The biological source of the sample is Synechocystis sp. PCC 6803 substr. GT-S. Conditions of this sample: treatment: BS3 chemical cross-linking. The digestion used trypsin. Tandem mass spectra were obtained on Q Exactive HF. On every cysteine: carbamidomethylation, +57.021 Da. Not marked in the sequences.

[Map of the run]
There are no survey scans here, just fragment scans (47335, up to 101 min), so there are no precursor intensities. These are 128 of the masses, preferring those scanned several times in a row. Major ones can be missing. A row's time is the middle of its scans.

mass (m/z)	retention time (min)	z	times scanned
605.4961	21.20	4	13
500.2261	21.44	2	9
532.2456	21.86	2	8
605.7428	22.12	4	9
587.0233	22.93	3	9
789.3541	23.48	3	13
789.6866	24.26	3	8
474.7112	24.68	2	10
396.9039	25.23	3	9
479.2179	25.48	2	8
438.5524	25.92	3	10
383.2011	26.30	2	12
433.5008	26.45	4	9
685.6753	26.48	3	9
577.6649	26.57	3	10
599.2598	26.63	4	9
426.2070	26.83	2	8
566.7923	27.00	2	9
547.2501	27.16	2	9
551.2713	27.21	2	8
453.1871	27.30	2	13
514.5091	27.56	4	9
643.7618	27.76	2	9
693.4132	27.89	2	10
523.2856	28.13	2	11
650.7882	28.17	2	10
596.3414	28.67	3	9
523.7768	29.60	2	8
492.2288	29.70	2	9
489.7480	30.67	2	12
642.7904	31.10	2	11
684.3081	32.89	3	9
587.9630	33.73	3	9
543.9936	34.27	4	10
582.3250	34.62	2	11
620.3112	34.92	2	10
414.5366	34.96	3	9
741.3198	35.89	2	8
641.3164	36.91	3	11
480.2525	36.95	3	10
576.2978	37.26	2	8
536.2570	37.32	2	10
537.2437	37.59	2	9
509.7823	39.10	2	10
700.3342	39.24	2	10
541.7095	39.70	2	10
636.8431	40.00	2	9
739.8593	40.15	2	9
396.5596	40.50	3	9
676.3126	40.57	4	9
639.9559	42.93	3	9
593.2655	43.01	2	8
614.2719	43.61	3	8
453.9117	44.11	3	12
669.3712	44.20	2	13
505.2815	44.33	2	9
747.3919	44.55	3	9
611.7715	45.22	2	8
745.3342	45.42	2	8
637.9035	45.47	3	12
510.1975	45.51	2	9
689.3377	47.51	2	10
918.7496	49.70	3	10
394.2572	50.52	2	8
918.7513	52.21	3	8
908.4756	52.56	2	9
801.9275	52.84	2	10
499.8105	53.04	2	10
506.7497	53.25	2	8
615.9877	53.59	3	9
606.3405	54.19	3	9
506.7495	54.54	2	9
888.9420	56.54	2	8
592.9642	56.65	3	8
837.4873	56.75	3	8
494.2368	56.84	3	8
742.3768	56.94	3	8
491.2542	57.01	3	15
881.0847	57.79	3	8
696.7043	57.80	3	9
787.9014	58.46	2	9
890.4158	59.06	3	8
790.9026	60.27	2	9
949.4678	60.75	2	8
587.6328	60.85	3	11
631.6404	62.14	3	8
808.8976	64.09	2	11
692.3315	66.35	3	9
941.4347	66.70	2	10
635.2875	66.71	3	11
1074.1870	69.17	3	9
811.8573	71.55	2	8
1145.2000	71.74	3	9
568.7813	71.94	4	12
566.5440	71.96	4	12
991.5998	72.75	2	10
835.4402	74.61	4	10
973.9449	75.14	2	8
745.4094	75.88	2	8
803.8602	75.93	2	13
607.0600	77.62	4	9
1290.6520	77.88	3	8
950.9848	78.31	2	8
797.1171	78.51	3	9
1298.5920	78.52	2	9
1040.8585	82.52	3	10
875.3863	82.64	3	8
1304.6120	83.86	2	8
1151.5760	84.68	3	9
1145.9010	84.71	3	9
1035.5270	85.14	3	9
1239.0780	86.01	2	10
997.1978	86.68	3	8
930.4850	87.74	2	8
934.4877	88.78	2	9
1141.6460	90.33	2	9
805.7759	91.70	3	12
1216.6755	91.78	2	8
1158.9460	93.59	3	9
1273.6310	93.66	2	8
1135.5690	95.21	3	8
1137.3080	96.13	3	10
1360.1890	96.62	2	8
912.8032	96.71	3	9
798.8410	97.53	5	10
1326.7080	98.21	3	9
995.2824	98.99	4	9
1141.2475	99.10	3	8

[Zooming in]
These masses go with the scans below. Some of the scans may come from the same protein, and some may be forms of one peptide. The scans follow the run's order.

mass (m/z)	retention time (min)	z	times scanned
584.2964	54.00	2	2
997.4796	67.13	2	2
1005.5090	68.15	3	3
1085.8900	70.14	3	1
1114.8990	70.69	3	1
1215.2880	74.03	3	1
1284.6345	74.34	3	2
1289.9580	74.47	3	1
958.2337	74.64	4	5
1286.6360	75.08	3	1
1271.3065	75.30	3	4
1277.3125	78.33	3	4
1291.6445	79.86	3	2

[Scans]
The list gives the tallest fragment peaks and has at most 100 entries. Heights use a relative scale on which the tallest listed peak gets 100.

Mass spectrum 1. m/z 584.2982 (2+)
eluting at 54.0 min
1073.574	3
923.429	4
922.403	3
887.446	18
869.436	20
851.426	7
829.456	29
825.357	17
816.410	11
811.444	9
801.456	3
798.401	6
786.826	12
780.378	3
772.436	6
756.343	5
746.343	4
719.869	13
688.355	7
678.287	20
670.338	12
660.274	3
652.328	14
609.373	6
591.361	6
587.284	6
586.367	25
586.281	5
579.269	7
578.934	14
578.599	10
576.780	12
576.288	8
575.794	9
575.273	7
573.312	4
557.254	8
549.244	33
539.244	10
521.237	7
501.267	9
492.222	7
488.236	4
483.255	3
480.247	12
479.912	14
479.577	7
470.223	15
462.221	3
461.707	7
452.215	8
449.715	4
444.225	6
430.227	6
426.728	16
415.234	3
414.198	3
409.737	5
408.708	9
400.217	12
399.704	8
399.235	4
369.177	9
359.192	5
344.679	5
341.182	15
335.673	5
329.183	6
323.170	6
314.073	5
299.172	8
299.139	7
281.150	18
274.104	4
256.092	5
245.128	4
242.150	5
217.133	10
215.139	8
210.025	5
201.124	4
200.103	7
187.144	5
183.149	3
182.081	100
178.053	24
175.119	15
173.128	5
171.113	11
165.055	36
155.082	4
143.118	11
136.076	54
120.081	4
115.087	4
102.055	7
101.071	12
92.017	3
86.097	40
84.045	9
Sequence: EGSITSIQAVY [secure]
What each peak is: 182.081 is y1 | 136.076 is imm Y | 86.097 is imm L/I | 869.436 is b9-H2O | 281.150 is y2 | 887.446 is b9 | 470.223 is b5-H2O | 400.217 is internal SIQA | 480.247 is y4 | 101.071 is imm Q | 670.338 is b7-H2O | 816.410 is b8 | 84.045 is imm E-H2O | 369.177 is b4-H2O | 557.254 is b6-H2O | 299.172 is internal QAV | 575.273 is b6 | 688.355 is b7 | 102.055 is a1 | 798.401 is b8-H2O | 329.183 is internal SIQ | 430.227 is internal TSIQ | 359.192 is internal GSIT | 256.092 is b3-H2O | 274.104 is b3 | 488.236 is b5

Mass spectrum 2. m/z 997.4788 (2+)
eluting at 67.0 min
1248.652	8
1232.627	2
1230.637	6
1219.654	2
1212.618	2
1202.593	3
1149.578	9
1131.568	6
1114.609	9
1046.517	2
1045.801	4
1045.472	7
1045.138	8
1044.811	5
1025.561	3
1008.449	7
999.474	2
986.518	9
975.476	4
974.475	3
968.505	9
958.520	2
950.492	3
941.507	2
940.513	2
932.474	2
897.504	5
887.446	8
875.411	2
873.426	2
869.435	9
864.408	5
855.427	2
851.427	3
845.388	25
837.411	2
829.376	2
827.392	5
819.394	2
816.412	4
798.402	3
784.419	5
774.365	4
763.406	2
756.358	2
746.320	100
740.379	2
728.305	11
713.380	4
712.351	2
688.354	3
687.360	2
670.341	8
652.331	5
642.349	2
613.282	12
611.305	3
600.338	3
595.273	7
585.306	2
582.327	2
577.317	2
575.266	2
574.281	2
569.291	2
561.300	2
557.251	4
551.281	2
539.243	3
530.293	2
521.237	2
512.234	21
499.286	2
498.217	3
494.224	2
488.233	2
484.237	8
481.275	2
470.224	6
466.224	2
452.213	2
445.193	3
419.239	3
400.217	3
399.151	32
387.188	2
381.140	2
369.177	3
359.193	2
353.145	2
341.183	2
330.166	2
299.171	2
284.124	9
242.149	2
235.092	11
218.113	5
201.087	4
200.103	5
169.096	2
Relative to scan 1, this peptide measures about 826.36 Da heavier. Shared peaks include scan 1's b5, b6, b7, b8 and b9. Shifted by that mass: that scan's y1 to 1008.449 (y9 here).
Sequence: EGSITSIQAVYVPADDLTD [secure]
What each peak is: 746.320 is y7 | 399.151 is internal PADD | 845.388 is y8 | 512.234 is internal PADDL | 613.282 is internal PADDLT | 728.305 is y7-H2O | 235.092 is y2 | 968.505 is b10-H2O | 284.124 is internal PAD | 986.518 is b10 | 869.435 is b9-H2O | 1149.578 is b11 | 1248.652 is b12 | 670.341 is b7-H2O | 887.446 is b9 | 1008.449 is y9 | 1131.568 is b11-H2O | 1230.637 is b12-H2O | 470.224 is b5-H2O | 200.103 is internal QA | 816.412 is b8 | 557.251 is b6-H2O | 445.193 is y4-H2O | 400.217 is internal SIQA | 688.354 is b7 | 798.402 is b8-H2O | 369.177 is b4-H2O | 488.233 is b5 | 330.166 is y3-H2O | 575.266 is b6 | 169.096 is internal PA | 958.520 is a10 | 387.188 is b4 | 359.193 is a4 | 242.149 is internal IQ | 299.171 is internal QAV

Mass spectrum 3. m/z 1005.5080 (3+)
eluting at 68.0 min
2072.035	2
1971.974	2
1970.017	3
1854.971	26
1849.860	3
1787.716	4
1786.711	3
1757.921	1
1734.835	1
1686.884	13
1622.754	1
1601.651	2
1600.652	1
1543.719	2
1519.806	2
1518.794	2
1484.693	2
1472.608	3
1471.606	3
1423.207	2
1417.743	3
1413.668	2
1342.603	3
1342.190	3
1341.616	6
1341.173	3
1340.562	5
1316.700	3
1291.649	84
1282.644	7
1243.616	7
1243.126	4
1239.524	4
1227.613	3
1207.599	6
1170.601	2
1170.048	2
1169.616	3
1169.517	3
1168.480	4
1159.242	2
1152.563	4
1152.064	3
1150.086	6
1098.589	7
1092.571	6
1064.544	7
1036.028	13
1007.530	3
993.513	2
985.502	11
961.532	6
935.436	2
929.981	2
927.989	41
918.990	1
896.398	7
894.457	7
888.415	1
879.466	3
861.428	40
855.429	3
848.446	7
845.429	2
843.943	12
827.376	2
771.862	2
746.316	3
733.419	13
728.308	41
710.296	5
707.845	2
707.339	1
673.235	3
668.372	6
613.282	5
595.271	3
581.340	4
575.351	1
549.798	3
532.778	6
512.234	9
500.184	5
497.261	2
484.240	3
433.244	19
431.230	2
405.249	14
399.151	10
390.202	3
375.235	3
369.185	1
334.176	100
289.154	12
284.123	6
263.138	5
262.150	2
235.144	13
Sequence: AVYVPADDLTDPAPATTFAHLDGTTVLSR [secure]
What each peak is: 334.176 is b3 | 1291.649 is y25++ | 927.989 is y18++ | 1854.971 is y18 | 433.244 is b4 | 405.249 is a4 | 1036.028 is y20++ | 235.144 is internal VY-CO | 733.419 is y7 | 1686.884 is y16 | 843.943 is y16++ | 985.502 is y19++ | 399.151 is internal PADD | 512.234 is internal PADDL | 848.446 is y8 | 1098.589 is y10 | 1282.644 is y25-H2O++ | 894.457 is y26+++ | 1092.571 is y21++ | 961.532 is y9 | 284.123 is internal PAD | 1150.086 is y22++ | 1207.599 is y23++ | 613.282 is internal PADDLT | 263.138 is internal VY | 1243.126 is y24++ | 1169.616 is y11 | 1316.700 is y12 | 1417.743 is y13 | 1970.017 is y19 | 879.466 is y17++ | 1341.173 is y26++ | 549.798 is y10++ | 375.235 is y3 | 1519.806 is y14 isotope | 1518.794 is y14 | 431.230 is internal YVPA | 262.150 is y2 | 1757.921 is y17 | 575.351 is y5 | 918.990 is y18-H2O++

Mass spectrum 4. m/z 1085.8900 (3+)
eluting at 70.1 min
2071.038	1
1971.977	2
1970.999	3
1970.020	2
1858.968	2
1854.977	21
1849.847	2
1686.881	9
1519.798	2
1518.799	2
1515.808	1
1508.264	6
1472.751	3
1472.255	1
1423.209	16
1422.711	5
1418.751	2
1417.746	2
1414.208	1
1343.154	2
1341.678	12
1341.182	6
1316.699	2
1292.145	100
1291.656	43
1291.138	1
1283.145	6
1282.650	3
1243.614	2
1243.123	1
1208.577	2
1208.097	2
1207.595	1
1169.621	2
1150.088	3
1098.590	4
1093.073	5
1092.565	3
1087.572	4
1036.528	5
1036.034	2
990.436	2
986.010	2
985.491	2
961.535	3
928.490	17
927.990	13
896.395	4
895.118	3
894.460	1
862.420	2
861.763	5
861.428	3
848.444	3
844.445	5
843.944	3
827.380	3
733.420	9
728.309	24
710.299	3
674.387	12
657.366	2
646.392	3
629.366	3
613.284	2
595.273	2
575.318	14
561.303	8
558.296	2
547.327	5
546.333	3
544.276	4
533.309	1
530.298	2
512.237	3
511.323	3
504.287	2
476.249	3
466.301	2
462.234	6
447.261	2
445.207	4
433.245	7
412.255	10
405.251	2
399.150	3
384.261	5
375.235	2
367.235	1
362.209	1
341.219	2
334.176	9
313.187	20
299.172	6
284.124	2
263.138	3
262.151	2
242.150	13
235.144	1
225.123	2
Compared with scan 3, the neutral mass is about 241.15 Da heavier. Recurring here: scan 3's y19, y19++, y20++, y21++, y22++, y23++, y24++ and y25++. Shifted by that mass: that scan's b3 to 575.318 (b5 here), b4 to 674.387 (b6 here).
Sequence: IQAVYVPADDLTDPAPATTFAHLDGTTVLSR [secure]
What each peak is: 1291.656 is y25++ | 1854.977 is y18 | 313.187 is b3 | 928.490 is y18++ isotope | 1423.209 is y27++ isotope | 575.318 is b5 | 242.150 is b2 | 927.990 is y18++ | 674.387 is b6 | 1341.678 is b26++ isotope | 412.255 is b4 | 1686.881 is y16 | 334.176 is internal AVY | 733.420 is y7 | 433.245 is internal AVYV | 462.234 is internal QAVY | 299.172 is internal QAV | 1283.145 is y25-NH3++ | 1341.182 is b26++ | 844.445 is y16++ isotope | 1036.528 is y20++ isotope | 1422.711 is y27++ | 547.327 is a5 | 1093.073 is y21++ isotope | 384.261 is a4 | 1098.590 is y10 | 1472.751 is y28++ isotope | 646.392 is a6 | 399.150 is internal PADD | 848.444 is y8 | 843.944 is y16++ | 1150.088 is y22++ | 1282.650 is y25-H2O++ | 512.237 is internal PADDL | 1092.565 is y21++ | 961.535 is y9 | 1208.097 is y23++ isotope | 613.284 is internal PADDLT | 1243.614 is y24++ isotope | 284.124 is internal PAD | 225.123 is b2-NH3 | 1036.034 is y20++ | 1169.621 is y11 | 657.366 is b6-NH3 | 985.491 is y19++ | 1970.020 is y19 | 375.235 is y3 | 1316.699 is y12 | 1519.798 is y14 isotope | 262.151 is y2 | 558.296 is b5-NH3 | 1518.799 is y14 | 1418.751 is y13 isotope | 1417.746 is y13 | 1472.255 is y28++ | 2071.038 is y20 | 1207.595 is y23++ | 362.209 is internal VYV | 1243.123 is y24++ | 1414.208 is y27-NH3++

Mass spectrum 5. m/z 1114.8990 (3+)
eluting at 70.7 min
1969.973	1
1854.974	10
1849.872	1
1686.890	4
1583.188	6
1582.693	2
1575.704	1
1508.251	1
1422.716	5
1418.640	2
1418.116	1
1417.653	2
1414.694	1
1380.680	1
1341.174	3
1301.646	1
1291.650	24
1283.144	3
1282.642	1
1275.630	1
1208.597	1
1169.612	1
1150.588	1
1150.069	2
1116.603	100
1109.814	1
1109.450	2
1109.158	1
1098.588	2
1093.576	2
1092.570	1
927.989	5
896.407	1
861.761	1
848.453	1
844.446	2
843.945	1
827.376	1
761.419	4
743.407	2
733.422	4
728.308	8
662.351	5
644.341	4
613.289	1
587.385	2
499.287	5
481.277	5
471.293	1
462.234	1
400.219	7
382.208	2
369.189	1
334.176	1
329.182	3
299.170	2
Against scan 4, the neutral mass is about 87.03 Da heavier. Shared peaks include that scan's y10, y16, y16++, y18, y18++, y21++, y25++ and y27++. Moved by the same mass: scan 4's b2 to 329.182 (b3 here), b3 to 400.219 (b4 here), b4 to 499.287 (b5 here), b5 to 662.351 (b6 here), b6 to 761.419 (b7 here).
Sequence: SIQAVYVPADDLTDPAPATTFAHLDGTTVLSR [probable]
What each peak is: 1291.650 is y25++ | 1854.974 is y18 | 400.219 is b4 | 927.989 is y18++ | 499.287 is b5 | 1422.716 is y27++ | 662.351 is b6 | 733.422 is y7 | 644.341 is b6-H2O | 1686.890 is y16 | 761.419 is b7 | 329.182 is b3 | 1341.174 is y26++ | 1283.144 is y25-H2O++ isotope | 382.208 is b4-H2O | 743.407 is b7-H2O | 299.170 is internal QAV | 844.446 is y16++ isotope | 1098.588 is y10 | 471.293 is a5 | 1092.570 is y21++ | 1282.642 is y25-H2O++ | 848.453 is y8 | 843.945 is y16++ | 334.176 is internal AVY | 462.234 is internal QAVY

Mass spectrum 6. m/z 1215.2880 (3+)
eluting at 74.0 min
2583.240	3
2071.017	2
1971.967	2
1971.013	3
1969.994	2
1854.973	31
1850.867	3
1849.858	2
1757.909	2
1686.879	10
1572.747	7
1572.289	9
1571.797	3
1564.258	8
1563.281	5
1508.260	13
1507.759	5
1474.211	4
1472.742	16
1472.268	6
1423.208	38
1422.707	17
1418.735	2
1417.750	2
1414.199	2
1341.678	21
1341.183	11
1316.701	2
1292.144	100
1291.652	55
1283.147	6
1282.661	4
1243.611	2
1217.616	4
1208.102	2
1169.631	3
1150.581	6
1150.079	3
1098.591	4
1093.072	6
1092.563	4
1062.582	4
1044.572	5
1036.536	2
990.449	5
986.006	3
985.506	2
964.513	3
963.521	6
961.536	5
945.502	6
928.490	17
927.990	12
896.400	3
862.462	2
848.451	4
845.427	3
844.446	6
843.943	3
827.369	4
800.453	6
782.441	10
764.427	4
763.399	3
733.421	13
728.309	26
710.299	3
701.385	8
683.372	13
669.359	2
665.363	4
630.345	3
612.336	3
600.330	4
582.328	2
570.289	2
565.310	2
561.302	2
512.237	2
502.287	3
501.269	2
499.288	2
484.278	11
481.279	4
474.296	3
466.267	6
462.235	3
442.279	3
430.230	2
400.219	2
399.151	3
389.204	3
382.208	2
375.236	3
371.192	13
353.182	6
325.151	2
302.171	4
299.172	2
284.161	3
Relative to scan 5, this peptide measures about 301.17 Da heavier. Shared peaks include that scan's y16, y16++, y18, y18++, y21++, y25++, y26++ and y27++. Moved by the same mass: scan 5's b3 to 630.345 (b6 here), b4 to 701.385 (b7 here), b5 to 800.453 (b8 here), b6 to 963.521 (b9 here), b7 to 1062.582 (b10 here).
Sequence: SITSIQAVYVPADDLTDPAPATTFAHLDGTTVLSR [secure]
What each peak is: 1292.144 is y25++ isotope | 1291.652 is y25++ | 1423.208 is y27++ isotope | 1854.973 is y18 | 1341.678 is y26++ isotope | 928.490 is y18++ isotope | 1422.707 is y27++ | 371.192 is b4-H2O | 733.421 is y7 | 1508.260 is y29++ isotope | 683.372 is b7-H2O | 927.990 is y18++ | 1341.183 is y26++ | 484.278 is b5-H2O | 1686.879 is y16 | 782.441 is b8-H2O | 1572.289 is y30++ isotope | 701.385 is b7 | 844.446 is y16++ isotope | 1472.268 is y28++ | 1093.072 is y21++ isotope | 945.502 is b9-H2O | 800.453 is b8 | 963.521 is b9 | 1150.581 is y22++ isotope | 1283.147 is y25-NH3++ | 1044.572 is b10-H2O | 1507.759 is y29++ | 1563.281 is y30-NH3++ | 961.536 is y9 | 1062.582 is b10 | 848.451 is y8 | 302.171 is b3 | 1098.591 is y10 | 1092.563 is y21++ | 612.336 is b6-H2O | 389.204 is b4 | 843.943 is y16++ | 502.287 is b5 | 1971.013 is y19 isotope | 284.161 is b3-H2O | 630.345 is b6 | 1571.797 is y30++ | 1150.079 is y22++ | 1169.631 is y11 | 474.296 is y4 | 986.006 is y19++ isotope | 375.236 is y3 | 462.235 is internal QAVY | 399.151 is internal PADD | 512.237 is internal PADDL | 430.230 is internal TSIQ | 1969.994 is y19 | 400.219 is internal SIQA | 1417.750 is y13 | 2071.017 is y20 | 299.172 is internal QAV | 985.506 is y19++ | 1316.701 is y12 | 1414.199 is y27-NH3++ | 1757.909 is y17

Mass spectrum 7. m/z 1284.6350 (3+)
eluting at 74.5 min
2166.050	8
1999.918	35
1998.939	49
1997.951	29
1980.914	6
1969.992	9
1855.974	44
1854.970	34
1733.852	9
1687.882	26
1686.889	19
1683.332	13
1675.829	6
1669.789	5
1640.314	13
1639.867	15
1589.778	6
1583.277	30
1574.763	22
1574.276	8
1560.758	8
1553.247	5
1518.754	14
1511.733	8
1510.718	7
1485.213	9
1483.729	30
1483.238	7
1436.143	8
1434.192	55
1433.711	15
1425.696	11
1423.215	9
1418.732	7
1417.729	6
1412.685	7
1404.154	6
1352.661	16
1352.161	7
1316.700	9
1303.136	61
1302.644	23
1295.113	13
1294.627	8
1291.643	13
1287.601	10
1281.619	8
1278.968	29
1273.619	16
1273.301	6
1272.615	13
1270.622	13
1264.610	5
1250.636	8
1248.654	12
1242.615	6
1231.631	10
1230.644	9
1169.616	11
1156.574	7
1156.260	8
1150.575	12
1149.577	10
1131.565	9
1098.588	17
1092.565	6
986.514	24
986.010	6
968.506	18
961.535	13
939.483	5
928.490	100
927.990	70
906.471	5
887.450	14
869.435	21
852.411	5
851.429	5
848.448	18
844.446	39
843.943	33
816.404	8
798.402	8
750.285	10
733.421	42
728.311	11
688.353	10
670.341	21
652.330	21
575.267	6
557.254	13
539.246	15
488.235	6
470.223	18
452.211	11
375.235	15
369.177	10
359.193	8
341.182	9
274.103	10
Relative to scan 6, this peptide measures about 208.04 Da heavier. The peaks in common include scan 6's y12, y13, y16, y16++, y18, y18++, y19 and y21++.
Sequence: EGSITSIQAVYVPADDLTDPAPATTFAHLDGTTVLSR plus a sodium ion in place of a proton (+21.982 Da), site not determined [probable]
What each peak is: 928.490 is y18++ isotope | 927.990 is y18++ | 1303.136 is y25++ isotope | 1998.939 is b19 isotope | 1855.974 is y18 isotope | 733.421 is y7 | 844.446 is y16++ isotope | 1854.970 is y18 | 843.943 is y16++ | 1997.951 is b19 | 1278.968 is precursor-NH3+++ | 1687.882 is y16 isotope | 986.514 is b10 | 1302.644 is y25++ | 869.435 is b9-H2O | 670.341 is b7-H2O | 1686.889 is y16 | 470.223 is b5-H2O | 848.448 is y8 | 968.506 is b10-H2O | 1098.588 is y10 | 1352.661 is y26++ isotope | 1433.711 is y27++ | 375.235 is y3 | 1518.754 is y29++ | 887.450 is b9 | 557.254 is b6-H2O | 961.535 is y9 | 1150.575 is b11 isotope | 1248.654 is b12 | 1169.616 is y11 | 274.103 is b3 | 1149.577 is b11 | 369.177 is b4-H2O | 688.353 is b7 | 1231.631 is b12-NH3 | 1969.992 is y19 | 1230.644 is b12-H2O | 1131.565 is b11-H2O | 1316.700 is y12 | 341.182 is internal APAT | 359.193 is internal GSIT | 1574.276 is y30-NH3++ | 798.402 is b8-H2O | 816.404 is b8 | 2166.050 is b21 | 1352.161 is y26++ | 1483.238 is y28++ | 1418.732 is y13 isotope | 488.235 is b5 | 575.267 is b6 | 1092.565 is y21++ | 1980.914 is b19-NH3 | 1417.729 is y13

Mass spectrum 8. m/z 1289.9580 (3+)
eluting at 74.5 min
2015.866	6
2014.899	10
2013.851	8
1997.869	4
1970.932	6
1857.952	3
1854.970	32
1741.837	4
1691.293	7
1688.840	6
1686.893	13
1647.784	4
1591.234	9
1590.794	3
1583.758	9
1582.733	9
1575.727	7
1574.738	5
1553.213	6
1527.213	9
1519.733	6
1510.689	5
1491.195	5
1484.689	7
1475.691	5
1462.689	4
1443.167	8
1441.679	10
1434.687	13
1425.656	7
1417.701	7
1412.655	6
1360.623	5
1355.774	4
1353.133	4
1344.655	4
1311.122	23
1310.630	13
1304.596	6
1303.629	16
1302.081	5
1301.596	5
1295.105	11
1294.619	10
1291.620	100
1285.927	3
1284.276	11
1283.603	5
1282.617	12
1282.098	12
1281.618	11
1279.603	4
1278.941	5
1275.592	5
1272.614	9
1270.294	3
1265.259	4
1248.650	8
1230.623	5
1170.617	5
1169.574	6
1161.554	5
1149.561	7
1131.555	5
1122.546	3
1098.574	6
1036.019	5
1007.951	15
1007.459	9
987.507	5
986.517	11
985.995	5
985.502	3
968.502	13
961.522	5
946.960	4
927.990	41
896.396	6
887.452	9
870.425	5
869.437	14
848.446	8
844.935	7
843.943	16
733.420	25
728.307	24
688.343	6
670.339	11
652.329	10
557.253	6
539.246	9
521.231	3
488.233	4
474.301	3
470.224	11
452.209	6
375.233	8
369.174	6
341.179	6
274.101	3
Sequence: EGSITSIQAVYVPADDLTDPAPATTFAHLDGTTVLSR, carrying a calcium ion in place of two protons (+37.947 Da) at an undetermined site [uncertain]
What each peak is: 927.990 is y18++ | 1854.970 is y18 | 733.420 is y7 | 1311.122 is y25++ isotope | 843.943 is y16++ | 869.437 is b9-H2O | 968.502 is b10-H2O | 1310.630 is y25++ | 1686.893 is y16 | 986.517 is b10 | 670.339 is b7-H2O | 1284.276 is precursor-NH3+++ | 470.224 is b5-H2O | 1441.679 is y27++ | 887.452 is b9 | 848.446 is y8 | 1248.650 is b12 | 375.233 is y3 | 1149.561 is b11 | 1098.574 is y10 | 557.253 is b6-H2O | 341.179 is internal APAT | 688.343 is b7 | 369.174 is b4-H2O | 1230.623 is b12-H2O | 870.425 is b9-NH3 | 961.522 is y9 | 1036.019 is y20++ | 1131.555 is b11-H2O | 985.995 is y19++ isotope | 1301.596 is y25-H2O++ | 1491.195 is y28++ | 1302.081 is y25-NH3++ | 1510.689 is b29++ | 488.233 is b5 | 474.301 is y4 | 985.502 is y19++ | 274.101 is b3

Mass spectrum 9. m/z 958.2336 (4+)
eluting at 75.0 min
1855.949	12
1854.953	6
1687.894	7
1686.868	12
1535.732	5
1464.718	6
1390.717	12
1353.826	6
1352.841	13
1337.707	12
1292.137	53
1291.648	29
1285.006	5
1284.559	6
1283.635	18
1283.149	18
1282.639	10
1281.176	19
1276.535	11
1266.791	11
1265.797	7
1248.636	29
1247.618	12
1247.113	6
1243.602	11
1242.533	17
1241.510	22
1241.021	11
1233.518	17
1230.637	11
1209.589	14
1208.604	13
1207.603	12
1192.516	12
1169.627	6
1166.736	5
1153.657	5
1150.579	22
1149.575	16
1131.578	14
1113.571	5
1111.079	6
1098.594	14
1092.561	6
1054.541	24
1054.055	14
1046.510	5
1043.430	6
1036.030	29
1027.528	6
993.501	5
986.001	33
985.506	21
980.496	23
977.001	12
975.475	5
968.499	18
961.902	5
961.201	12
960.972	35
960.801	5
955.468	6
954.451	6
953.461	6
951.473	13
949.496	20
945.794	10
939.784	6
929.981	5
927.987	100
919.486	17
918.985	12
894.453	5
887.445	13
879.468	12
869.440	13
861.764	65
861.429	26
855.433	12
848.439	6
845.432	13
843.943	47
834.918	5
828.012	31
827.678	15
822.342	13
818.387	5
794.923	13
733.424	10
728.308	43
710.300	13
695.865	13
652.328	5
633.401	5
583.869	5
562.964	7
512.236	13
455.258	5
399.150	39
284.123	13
Compared with scan 7, this peptide measures about 21.98 Da lighter. Recurring here: that scan's y8, y10, y11, y16, y16++, y18, y18++ and y21++. Moved by the same mass, divided by the ion's charge: that scan's y25++ to 1291.648.
Sequence: EGSITSIQAVYVPADDLTDPAPATTFAHLDGTTVLSR [probable]
What each peak is: 927.987 is y18++ | 861.764 is y25+++ isotope | 843.943 is y16++ | 399.150 is internal PADD | 986.001 is y19++ isotope | 1291.648 is y25++ | 1036.030 is y20++ | 1248.636 is b12 | 861.429 is y25+++ | 1150.579 is b11 isotope | 985.506 is y19++ | 968.499 is b10-H2O | 1283.149 is y25-NH3++ | 919.486 is y18-NH3++ | 1149.575 is b11 | 1098.594 is y10 | 1131.578 is b11-H2O | 887.445 is b9 | 869.440 is b9-H2O | 512.236 is internal PADDL | 284.123 is internal PAD | 1686.868 is y16 | 1855.949 is y18 isotope | 918.985 is y18-H2O++ | 1207.603 is y23++ | 977.001 is y19-NH3++ | 879.468 is y17++ | 1230.637 is b12-H2O | 1282.639 is y25-H2O++ | 733.424 is y7 | 562.964 is y16+++ | 1854.953 is y18 | 848.439 is y8 | 1169.627 is y11 | 1027.528 is y20-NH3++ | 1092.561 is y21++ | 894.453 is y26+++

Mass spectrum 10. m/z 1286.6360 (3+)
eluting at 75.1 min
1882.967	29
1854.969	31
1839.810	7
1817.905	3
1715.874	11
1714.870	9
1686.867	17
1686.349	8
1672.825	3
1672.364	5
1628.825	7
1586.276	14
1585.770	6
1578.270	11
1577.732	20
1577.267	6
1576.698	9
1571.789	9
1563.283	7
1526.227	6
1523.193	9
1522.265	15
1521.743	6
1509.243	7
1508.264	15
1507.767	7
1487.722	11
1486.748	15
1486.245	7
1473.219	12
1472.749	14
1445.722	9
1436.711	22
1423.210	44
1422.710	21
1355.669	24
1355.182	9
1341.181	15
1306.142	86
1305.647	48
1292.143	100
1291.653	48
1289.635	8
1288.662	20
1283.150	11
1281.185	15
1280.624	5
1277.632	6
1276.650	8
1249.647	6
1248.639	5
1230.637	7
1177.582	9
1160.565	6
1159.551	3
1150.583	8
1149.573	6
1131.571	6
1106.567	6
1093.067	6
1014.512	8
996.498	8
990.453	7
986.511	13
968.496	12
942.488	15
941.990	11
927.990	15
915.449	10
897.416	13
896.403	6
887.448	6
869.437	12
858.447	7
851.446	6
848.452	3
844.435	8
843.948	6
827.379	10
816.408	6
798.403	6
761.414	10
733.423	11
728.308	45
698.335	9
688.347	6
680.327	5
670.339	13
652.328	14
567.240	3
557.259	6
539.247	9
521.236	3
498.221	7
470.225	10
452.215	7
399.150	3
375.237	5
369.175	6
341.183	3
Sequence: EGSITSIQAVYVPADDLT[+27.9949]DPAPATTFAHLDGTTVLSR [outside chance]
What each peak is: 1306.142 is y25++ isotope | 1305.647 is y25++ | 1854.969 is y18 | 1436.711 is y27++ | 1686.867 is y16 | 927.990 is y18++ | 1486.748 is y28++ isotope | 1586.276 is y30++ isotope | 670.339 is b7-H2O | 986.511 is b10 | 869.437 is b9-H2O | 968.496 is b10-H2O | 733.423 is y7 | 470.225 is b5-H2O | 1355.182 is y26++ | 1571.789 is y15-H2O | 1150.583 is b11 isotope | 1230.637 is b12-H2O | 1486.245 is y28++ | 1521.743 is y29++ | 557.259 is b6-H2O | 887.448 is b9 | 688.347 is b7 | 1149.573 is b11 | 369.175 is b4-H2O | 1249.647 is b12 isotope | 1131.571 is b11-H2O | 1106.567 is y21++ | 798.403 is b8-H2O | 816.408 is b8 | 1577.267 is y30-NH3++ | 843.948 is y16++ | 1585.770 is y30++ | 1248.639 is b12 | 1280.624 is precursor-H2O+++ | 375.237 is y3 | 399.150 is internal PADD | 341.183 is internal APAT | 848.452 is y8

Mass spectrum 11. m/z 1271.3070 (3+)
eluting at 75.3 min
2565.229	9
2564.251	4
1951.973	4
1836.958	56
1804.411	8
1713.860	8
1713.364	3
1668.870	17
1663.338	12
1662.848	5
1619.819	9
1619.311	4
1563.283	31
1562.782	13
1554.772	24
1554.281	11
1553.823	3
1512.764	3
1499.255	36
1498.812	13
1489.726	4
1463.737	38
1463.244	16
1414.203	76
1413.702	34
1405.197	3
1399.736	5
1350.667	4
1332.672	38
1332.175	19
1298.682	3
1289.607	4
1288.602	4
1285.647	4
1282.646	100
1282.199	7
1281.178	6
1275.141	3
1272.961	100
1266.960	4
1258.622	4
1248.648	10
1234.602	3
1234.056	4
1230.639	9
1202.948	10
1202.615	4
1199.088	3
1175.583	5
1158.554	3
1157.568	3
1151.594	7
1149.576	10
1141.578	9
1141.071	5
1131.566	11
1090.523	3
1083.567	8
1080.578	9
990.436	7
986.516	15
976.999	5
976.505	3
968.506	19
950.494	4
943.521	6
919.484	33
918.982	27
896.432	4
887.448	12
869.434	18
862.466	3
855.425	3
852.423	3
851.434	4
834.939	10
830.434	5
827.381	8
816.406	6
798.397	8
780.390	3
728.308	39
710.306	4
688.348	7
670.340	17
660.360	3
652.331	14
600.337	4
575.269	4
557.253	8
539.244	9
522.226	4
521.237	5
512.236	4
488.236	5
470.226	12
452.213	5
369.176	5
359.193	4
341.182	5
Sequence: EGSITSIQAVYVPADDLTDPAPATTFAHLD[-18.0106]GTTVLSR [uncertain] / EGSITSIQAVYVPADDLTDPAPATTFAHLDGTTVLS[-18.0106]R [outside chance] / EGSITSIQAVYVPADDLTDPAPATTFAHLDGT[-18.0106]TVLSR [outside chance] / EGSITSIQAVYVPADDLTDPAPATTFAHLDGTT[-18.0106]VLSR [outside chance]
Localization is not certain.
What each peak is under the best match: 1282.646 is y25++ | 1414.203 is y27++ isotope | 1836.958 is y18 | 1332.672 is y26++ isotope | 1463.737 is y28++ isotope | 1413.702 is y27++ | 919.484 is y18++ isotope | 1563.283 is y30++ isotope | 918.982 is y18++ | 1554.772 is y15-NH3 | 968.506 is b10-H2O | 1332.175 is y26++ | 869.434 is b9-H2O | 670.340 is b7-H2O | 1668.870 is y16 | 1463.244 is y28++ | 986.516 is b10 | 1562.782 is y30++ | 1663.338 is y32++ isotope | 470.226 is b5-H2O | 887.448 is b9 | 1554.281 is y30-NH3++ | 1131.566 is b11-H2O | 1149.576 is b11 | 1248.648 is b12 | 834.939 is y16++ | 1141.578 is y22++ isotope | 1080.578 is y10 | 1230.639 is b12-H2O | 557.253 is b6-H2O | 1083.567 is y21++ | 1713.860 is y33++ isotope | 798.397 is b8-H2O | 1804.411 is y35-H2O++ | 688.348 is b7 | 816.406 is b8 | 943.521 is y9 | 1141.071 is y22++ | 488.236 is b5 | 830.434 is y8 | 341.182 is internal APAT | 976.999 is y19++ isotope | 369.176 is b4-H2O | 1399.736 is y13 | 1662.848 is y32++ | 2564.251 is y25 | 575.269 is b6 | 359.193 is internal GSIT | 1951.973 is y19 | 512.236 is internal PADDL | 1489.726 is y29-H2O++ | 1298.682 is y12 | 1713.364 is y33++ | 976.505 is y19++ | 1553.823 is y15-H2O | 1405.197 is y27-NH3++ | 660.360 is a7

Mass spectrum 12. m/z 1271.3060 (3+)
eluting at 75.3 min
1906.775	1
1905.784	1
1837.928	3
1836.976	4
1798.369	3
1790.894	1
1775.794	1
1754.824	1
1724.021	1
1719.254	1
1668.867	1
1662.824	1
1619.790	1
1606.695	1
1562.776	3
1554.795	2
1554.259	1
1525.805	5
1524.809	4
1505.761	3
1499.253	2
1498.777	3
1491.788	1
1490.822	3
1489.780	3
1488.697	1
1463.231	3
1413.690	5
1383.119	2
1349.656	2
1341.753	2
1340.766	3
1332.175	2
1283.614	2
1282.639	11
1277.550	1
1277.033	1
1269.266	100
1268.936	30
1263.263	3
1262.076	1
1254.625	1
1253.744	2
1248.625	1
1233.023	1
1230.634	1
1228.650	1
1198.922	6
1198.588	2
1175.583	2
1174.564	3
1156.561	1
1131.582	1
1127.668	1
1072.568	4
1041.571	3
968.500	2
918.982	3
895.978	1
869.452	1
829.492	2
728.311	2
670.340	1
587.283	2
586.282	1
Sequence: unassigned

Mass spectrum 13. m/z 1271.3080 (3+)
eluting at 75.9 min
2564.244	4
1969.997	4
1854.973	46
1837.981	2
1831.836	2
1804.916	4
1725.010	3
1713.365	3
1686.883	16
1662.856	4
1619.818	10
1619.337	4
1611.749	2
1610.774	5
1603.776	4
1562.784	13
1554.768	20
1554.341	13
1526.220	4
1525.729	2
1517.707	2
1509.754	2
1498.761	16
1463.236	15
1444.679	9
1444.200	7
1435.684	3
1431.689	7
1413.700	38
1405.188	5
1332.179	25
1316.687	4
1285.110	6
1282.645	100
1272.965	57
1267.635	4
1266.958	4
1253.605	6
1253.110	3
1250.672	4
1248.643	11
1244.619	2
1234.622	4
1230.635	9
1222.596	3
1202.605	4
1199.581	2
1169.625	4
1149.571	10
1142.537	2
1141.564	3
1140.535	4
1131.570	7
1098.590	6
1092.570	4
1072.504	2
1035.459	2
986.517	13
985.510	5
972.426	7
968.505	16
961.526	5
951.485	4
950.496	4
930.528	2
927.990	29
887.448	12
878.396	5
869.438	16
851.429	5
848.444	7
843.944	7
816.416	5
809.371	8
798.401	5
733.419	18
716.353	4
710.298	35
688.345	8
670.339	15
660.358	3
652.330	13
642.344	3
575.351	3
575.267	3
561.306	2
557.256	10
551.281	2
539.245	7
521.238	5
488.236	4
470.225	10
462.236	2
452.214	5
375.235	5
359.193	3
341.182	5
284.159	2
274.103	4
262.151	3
Sequence: EGSITSIQAVYVPAD[-18.0106]DLTDPAPATTFAHLDGTTVLSR [uncertain] / EGSITSIQAVYVPADD[-18.0106]LTDPAPATTFAHLDGTTVLSR [uncertain]
Localization is not certain.
What each peak is under the best match: 1282.645 is y25++ | 1854.973 is y18 | 1413.700 is y27++ | 927.990 is y18++ | 1332.179 is y26++ | 733.419 is y7 | 1498.761 is y29++ | 1686.883 is y16 | 968.505 is b10-H2O | 869.438 is b9-H2O | 670.339 is b7-H2O | 1463.236 is y28++ | 986.517 is b10 | 1562.784 is y30++ | 887.448 is b9 | 1248.643 is b12 | 470.225 is b5-H2O | 1149.571 is b11 | 557.256 is b6-H2O | 1230.635 is b12-H2O | 688.345 is b7 | 843.944 is y16++ | 848.444 is y8 | 1131.570 is b11-H2O | 1098.590 is y10 | 961.526 is y9 | 798.401 is b8-H2O | 1610.774 is b16-H2O | 816.416 is b8 | 985.510 is y19++ | 1405.188 is y27-NH3++ | 375.235 is y3 | 341.182 is internal APAT | 274.103 is b3 | 1092.570 is y21++ | 1316.687 is y12 | 1662.856 is y32++ | 2564.244 is y25 | 488.236 is b5 | 1619.337 is y31++ | 1169.625 is y11 | 1804.916 is y35-NH3++ | 1969.997 is y19 | 1141.564 is y22-NH3++ | 262.151 is y2 | 1713.365 is y33++ | 660.358 is a7 | 575.351 is y5 | 359.193 is internal GSIT | 575.267 is b6 | 1611.749 is b16-NH3 | 462.236 is internal QAVY

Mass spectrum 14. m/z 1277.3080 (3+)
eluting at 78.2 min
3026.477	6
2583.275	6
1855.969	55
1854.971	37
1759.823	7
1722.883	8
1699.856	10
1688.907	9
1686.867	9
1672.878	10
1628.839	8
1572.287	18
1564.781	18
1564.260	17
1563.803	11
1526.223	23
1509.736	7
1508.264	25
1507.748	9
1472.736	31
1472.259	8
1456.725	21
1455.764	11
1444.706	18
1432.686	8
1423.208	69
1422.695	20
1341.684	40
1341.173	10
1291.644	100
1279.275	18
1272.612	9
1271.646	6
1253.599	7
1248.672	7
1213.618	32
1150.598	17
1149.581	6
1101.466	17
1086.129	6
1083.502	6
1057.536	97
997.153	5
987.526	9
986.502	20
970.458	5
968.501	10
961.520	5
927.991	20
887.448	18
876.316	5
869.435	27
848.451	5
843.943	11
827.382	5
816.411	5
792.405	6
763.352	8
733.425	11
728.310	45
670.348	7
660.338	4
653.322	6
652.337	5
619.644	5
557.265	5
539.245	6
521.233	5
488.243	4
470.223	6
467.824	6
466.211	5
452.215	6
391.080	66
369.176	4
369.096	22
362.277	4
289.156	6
The same neutral mass as scan 9, at another charge, but 3 min later. Recurring here: scan 9's b11, y7, y8, y16, y16++, y18, y18++ and y25++.
Sequence: EGSITSIQAVYVPADDLTDPAPATTFAHLDGTTVLSR [probable]
What each peak is: 1291.644 is y25++ | 1855.969 is y18 isotope | 1854.971 is y18 | 869.435 is b9-H2O | 1422.695 is y27++ | 927.991 is y18++ | 986.502 is b10 | 887.448 is b9 | 733.425 is y7 | 843.943 is y16++ | 1341.173 is y26++ | 968.501 is b10-H2O | 1507.748 is y29++ | 1686.867 is y16 | 1472.259 is y28++ | 670.348 is b7-H2O | 1248.672 is b12 | 470.223 is b5-H2O | 1149.581 is b11 | 1271.646 is precursor-NH3+++ | 557.265 is b6-H2O | 816.411 is b8 | 848.451 is y8 | 961.520 is y9 | 488.243 is b5 | 369.176 is b4-H2O

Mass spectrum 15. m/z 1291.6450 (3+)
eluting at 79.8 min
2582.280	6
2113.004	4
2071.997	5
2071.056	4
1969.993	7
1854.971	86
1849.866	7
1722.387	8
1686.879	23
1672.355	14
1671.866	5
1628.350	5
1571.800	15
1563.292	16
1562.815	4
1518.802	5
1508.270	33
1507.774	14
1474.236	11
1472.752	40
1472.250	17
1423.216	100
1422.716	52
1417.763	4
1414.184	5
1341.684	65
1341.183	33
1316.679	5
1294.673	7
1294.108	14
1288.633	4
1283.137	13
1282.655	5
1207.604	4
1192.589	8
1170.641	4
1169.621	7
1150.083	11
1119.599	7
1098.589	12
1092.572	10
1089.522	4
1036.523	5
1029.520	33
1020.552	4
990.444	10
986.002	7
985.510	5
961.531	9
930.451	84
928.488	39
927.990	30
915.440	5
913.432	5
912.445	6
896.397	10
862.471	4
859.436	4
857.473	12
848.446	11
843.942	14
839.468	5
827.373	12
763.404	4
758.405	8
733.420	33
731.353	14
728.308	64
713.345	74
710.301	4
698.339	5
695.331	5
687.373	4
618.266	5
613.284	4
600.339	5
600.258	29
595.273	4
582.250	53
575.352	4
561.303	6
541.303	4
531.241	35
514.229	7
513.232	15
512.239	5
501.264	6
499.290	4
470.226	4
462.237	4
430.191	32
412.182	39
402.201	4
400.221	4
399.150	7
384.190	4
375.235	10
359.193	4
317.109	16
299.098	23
Compared with scan 9, this peptide measures about 43.01 Da heavier. The peaks in common include that scan's y11, y16, y16++, y18, y18++, y19++, y21++ and y23++. Moved by the same mass: scan 9's b9 to 930.451, b11 to 1192.589.
Sequence: [+43.0058]-EGSITSIQAVYVPADDLTDPAPATTFAHLDGTTVLSR [probable]
What each peak is: 1423.216 is y27++ isotope | 1854.971 is y18 | 930.451 is b9 | 713.345 is b7-H2O | 1341.684 is y26++ isotope | 1422.716 is y27++ | 1472.752 is y28++ isotope | 412.182 is b4-H2O | 928.488 is y18++ isotope | 531.241 is b5 | 733.420 is y7 | 1029.520 is b10 | 1341.183 is y26++ | 1508.270 is y29++ isotope | 430.191 is b4 | 927.990 is y18++ | 600.258 is b6-H2O | 299.098 is b3-H2O | 1686.879 is y16 | 1472.250 is y28++ | 317.109 is b3 | 1563.292 is y30-NH3++ | 1571.800 is y30++ | 513.232 is b5-H2O | 843.942 is y16++ | 1672.355 is y32++ isotope | 1507.774 is y29++ | 731.353 is b7 | 1283.137 is y25-NH3++ | 1098.589 is y10 | 848.446 is y8 | 1150.083 is y22++ | 1092.572 is y21++ | 375.235 is y3 | 961.531 is y9 | 1192.589 is b11 | 1722.387 is y33++ | 1969.993 is y19 | 1169.621 is y11 | 399.150 is internal PADD | 2582.280 is y25 | 912.445 is b9-H2O | 1628.350 is y31++ | 1671.866 is y32++ | 1414.184 is y27-NH3++ | 1282.655 is y25-H2O++ | 1316.679 is y12 | 618.266 is b6 | 913.432 is b9-NH3 | 985.510 is y19++ | 1518.802 is y14 | 512.239 is internal PADDL | 575.352 is y5 | 402.201 is a4 | 400.221 is internal SIQA | 462.237 is internal QAVY | 359.193 is internal GSIT | 1417.763 is y13 | 1207.604 is y23++ | 613.284 is internal PADDLT | 2071.056 is y20

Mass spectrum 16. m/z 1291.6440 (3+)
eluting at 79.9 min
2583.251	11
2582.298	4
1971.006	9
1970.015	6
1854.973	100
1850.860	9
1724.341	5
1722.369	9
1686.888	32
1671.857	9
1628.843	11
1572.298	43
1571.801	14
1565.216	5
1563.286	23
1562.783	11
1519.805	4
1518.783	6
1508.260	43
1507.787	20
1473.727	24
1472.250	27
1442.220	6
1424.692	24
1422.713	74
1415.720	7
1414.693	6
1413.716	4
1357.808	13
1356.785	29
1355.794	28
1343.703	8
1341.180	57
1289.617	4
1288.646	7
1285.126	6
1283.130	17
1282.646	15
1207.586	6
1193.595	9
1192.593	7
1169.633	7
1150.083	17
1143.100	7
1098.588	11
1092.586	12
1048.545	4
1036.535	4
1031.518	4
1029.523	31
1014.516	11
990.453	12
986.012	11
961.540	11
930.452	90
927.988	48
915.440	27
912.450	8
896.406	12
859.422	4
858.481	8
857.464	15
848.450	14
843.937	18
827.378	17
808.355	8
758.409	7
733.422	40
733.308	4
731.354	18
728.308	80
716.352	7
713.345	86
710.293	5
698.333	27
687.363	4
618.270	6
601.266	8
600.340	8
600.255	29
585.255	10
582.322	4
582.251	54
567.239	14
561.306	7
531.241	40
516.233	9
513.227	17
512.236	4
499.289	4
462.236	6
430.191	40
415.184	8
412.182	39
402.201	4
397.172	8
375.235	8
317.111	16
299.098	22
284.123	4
Same precursor as scan 15 and at about the same time. Recurring here: scan 15's y25, y26++, y27++, y28++, y29++, y30++, y32++ and y33++.
Sequence: [+43.0058]-EGSITSIQAVYVPADDLTDPAPATTFAHLDGTTVLSR [probable]
What each peak is: 1854.973 is y18 | 930.452 is b9 | 713.345 is b7-H2O | 1422.713 is y27++ | 1341.180 is y26++ | 927.988 is y18++ | 1572.298 is y30++ isotope | 531.241 is b5 | 733.422 is y7 | 430.191 is b4 | 412.182 is b4-H2O | 1686.888 is y16 | 1029.523 is b10 | 600.255 is b6-H2O | 1472.250 is y28++ | 1563.286 is y30-NH3++ | 299.098 is b3-H2O | 1507.787 is y29++ | 731.354 is b7 | 843.937 is y16++ | 1283.130 is y25-NH3++ | 513.227 is b5-H2O | 1150.083 is y22++ | 317.111 is b3 | 1282.646 is y25-H2O++ | 1571.801 is y30++ | 848.450 is y8 | 1092.586 is y21++ | 1098.588 is y10 | 961.540 is y9 | 1562.783 is y30-H2O++ | 1722.369 is y33++ | 1971.006 is y19 isotope | 1671.857 is y32++ | 1193.595 is b11 isotope | 375.235 is y3 | 912.450 is b9-H2O | 415.184 is internal ADDL | 1192.593 is b11 | 1169.633 is y11 | 1207.586 is y23++ | 1518.783 is y14 | 618.270 is b6 | 1970.015 is y19 | 462.236 is internal QAVY | 402.201 is a4 | 859.422 is b8 | 284.123 is internal PAD | 1413.716 is y27-H2O++ | 512.236 is internal PADDL | 2582.298 is y25

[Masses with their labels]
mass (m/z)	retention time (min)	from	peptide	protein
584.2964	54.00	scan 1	EGSITSIQAVY	atpD
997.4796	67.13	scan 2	EGSITSIQAVYVPADDLTD	atpD
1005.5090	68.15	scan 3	AVYVPADDLTDPAPATTFAHLDGTTVLSR	atpD
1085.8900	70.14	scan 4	IQAVYVPADDLTDPAPATTFAHLDGTTVLSR	atpD
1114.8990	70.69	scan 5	SIQAVYVPADDLTDPAPATTFAHLDGTTVLSR	atpD
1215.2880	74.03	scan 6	SITSIQAVYVPADDLTDPAPATTFAHLDGTTVLSR	atpD
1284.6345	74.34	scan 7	EGSITSIQAVYVPADDLTDPAPATTFAHLDGTTVLSR plus a sodium ion in place of a proton (+21.982 Da), site not determined	atpD
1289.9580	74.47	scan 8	EGSITSIQAVYVPADDLTDPAPATTFAHLDGTTVLSR, carrying a calcium ion in place of two protons (+37.947 Da) at an undetermined site (only a guess)	atpD, if the peptide is right
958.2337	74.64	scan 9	EGSITSIQAVYVPADDLTDPAPATTFAHLDGTTVLSR	atpD
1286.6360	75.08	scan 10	EGSITSIQAVYVPADDLT[+27.9949]DPAPATTFAHLDGTTVLSR (only a guess)	atpD, if the peptide is right
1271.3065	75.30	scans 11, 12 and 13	EGSITSIQAVYVPAD[-18.0106]DLTDPAPATTFAHLDGTTVLSR (site uncertain)	atpD
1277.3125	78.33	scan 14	EGSITSIQAVYVPADDLTDPAPATTFAHLDGTTVLSR	atpD
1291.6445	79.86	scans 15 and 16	[+43.0058]-EGSITSIQAVYVPADDLTDPAPATTFAHLDGTTVLSR	atpD

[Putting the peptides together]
- Scans 1, 2, 3, 4, 5, 6, 7, 9, 11, 13, 14, 15 and 16: 7 peptides of ATP synthase subunit beta (atpD, P26527). These scans cover residues 308-344 of its 483 residues. Scans 8 and 10 may belong here too.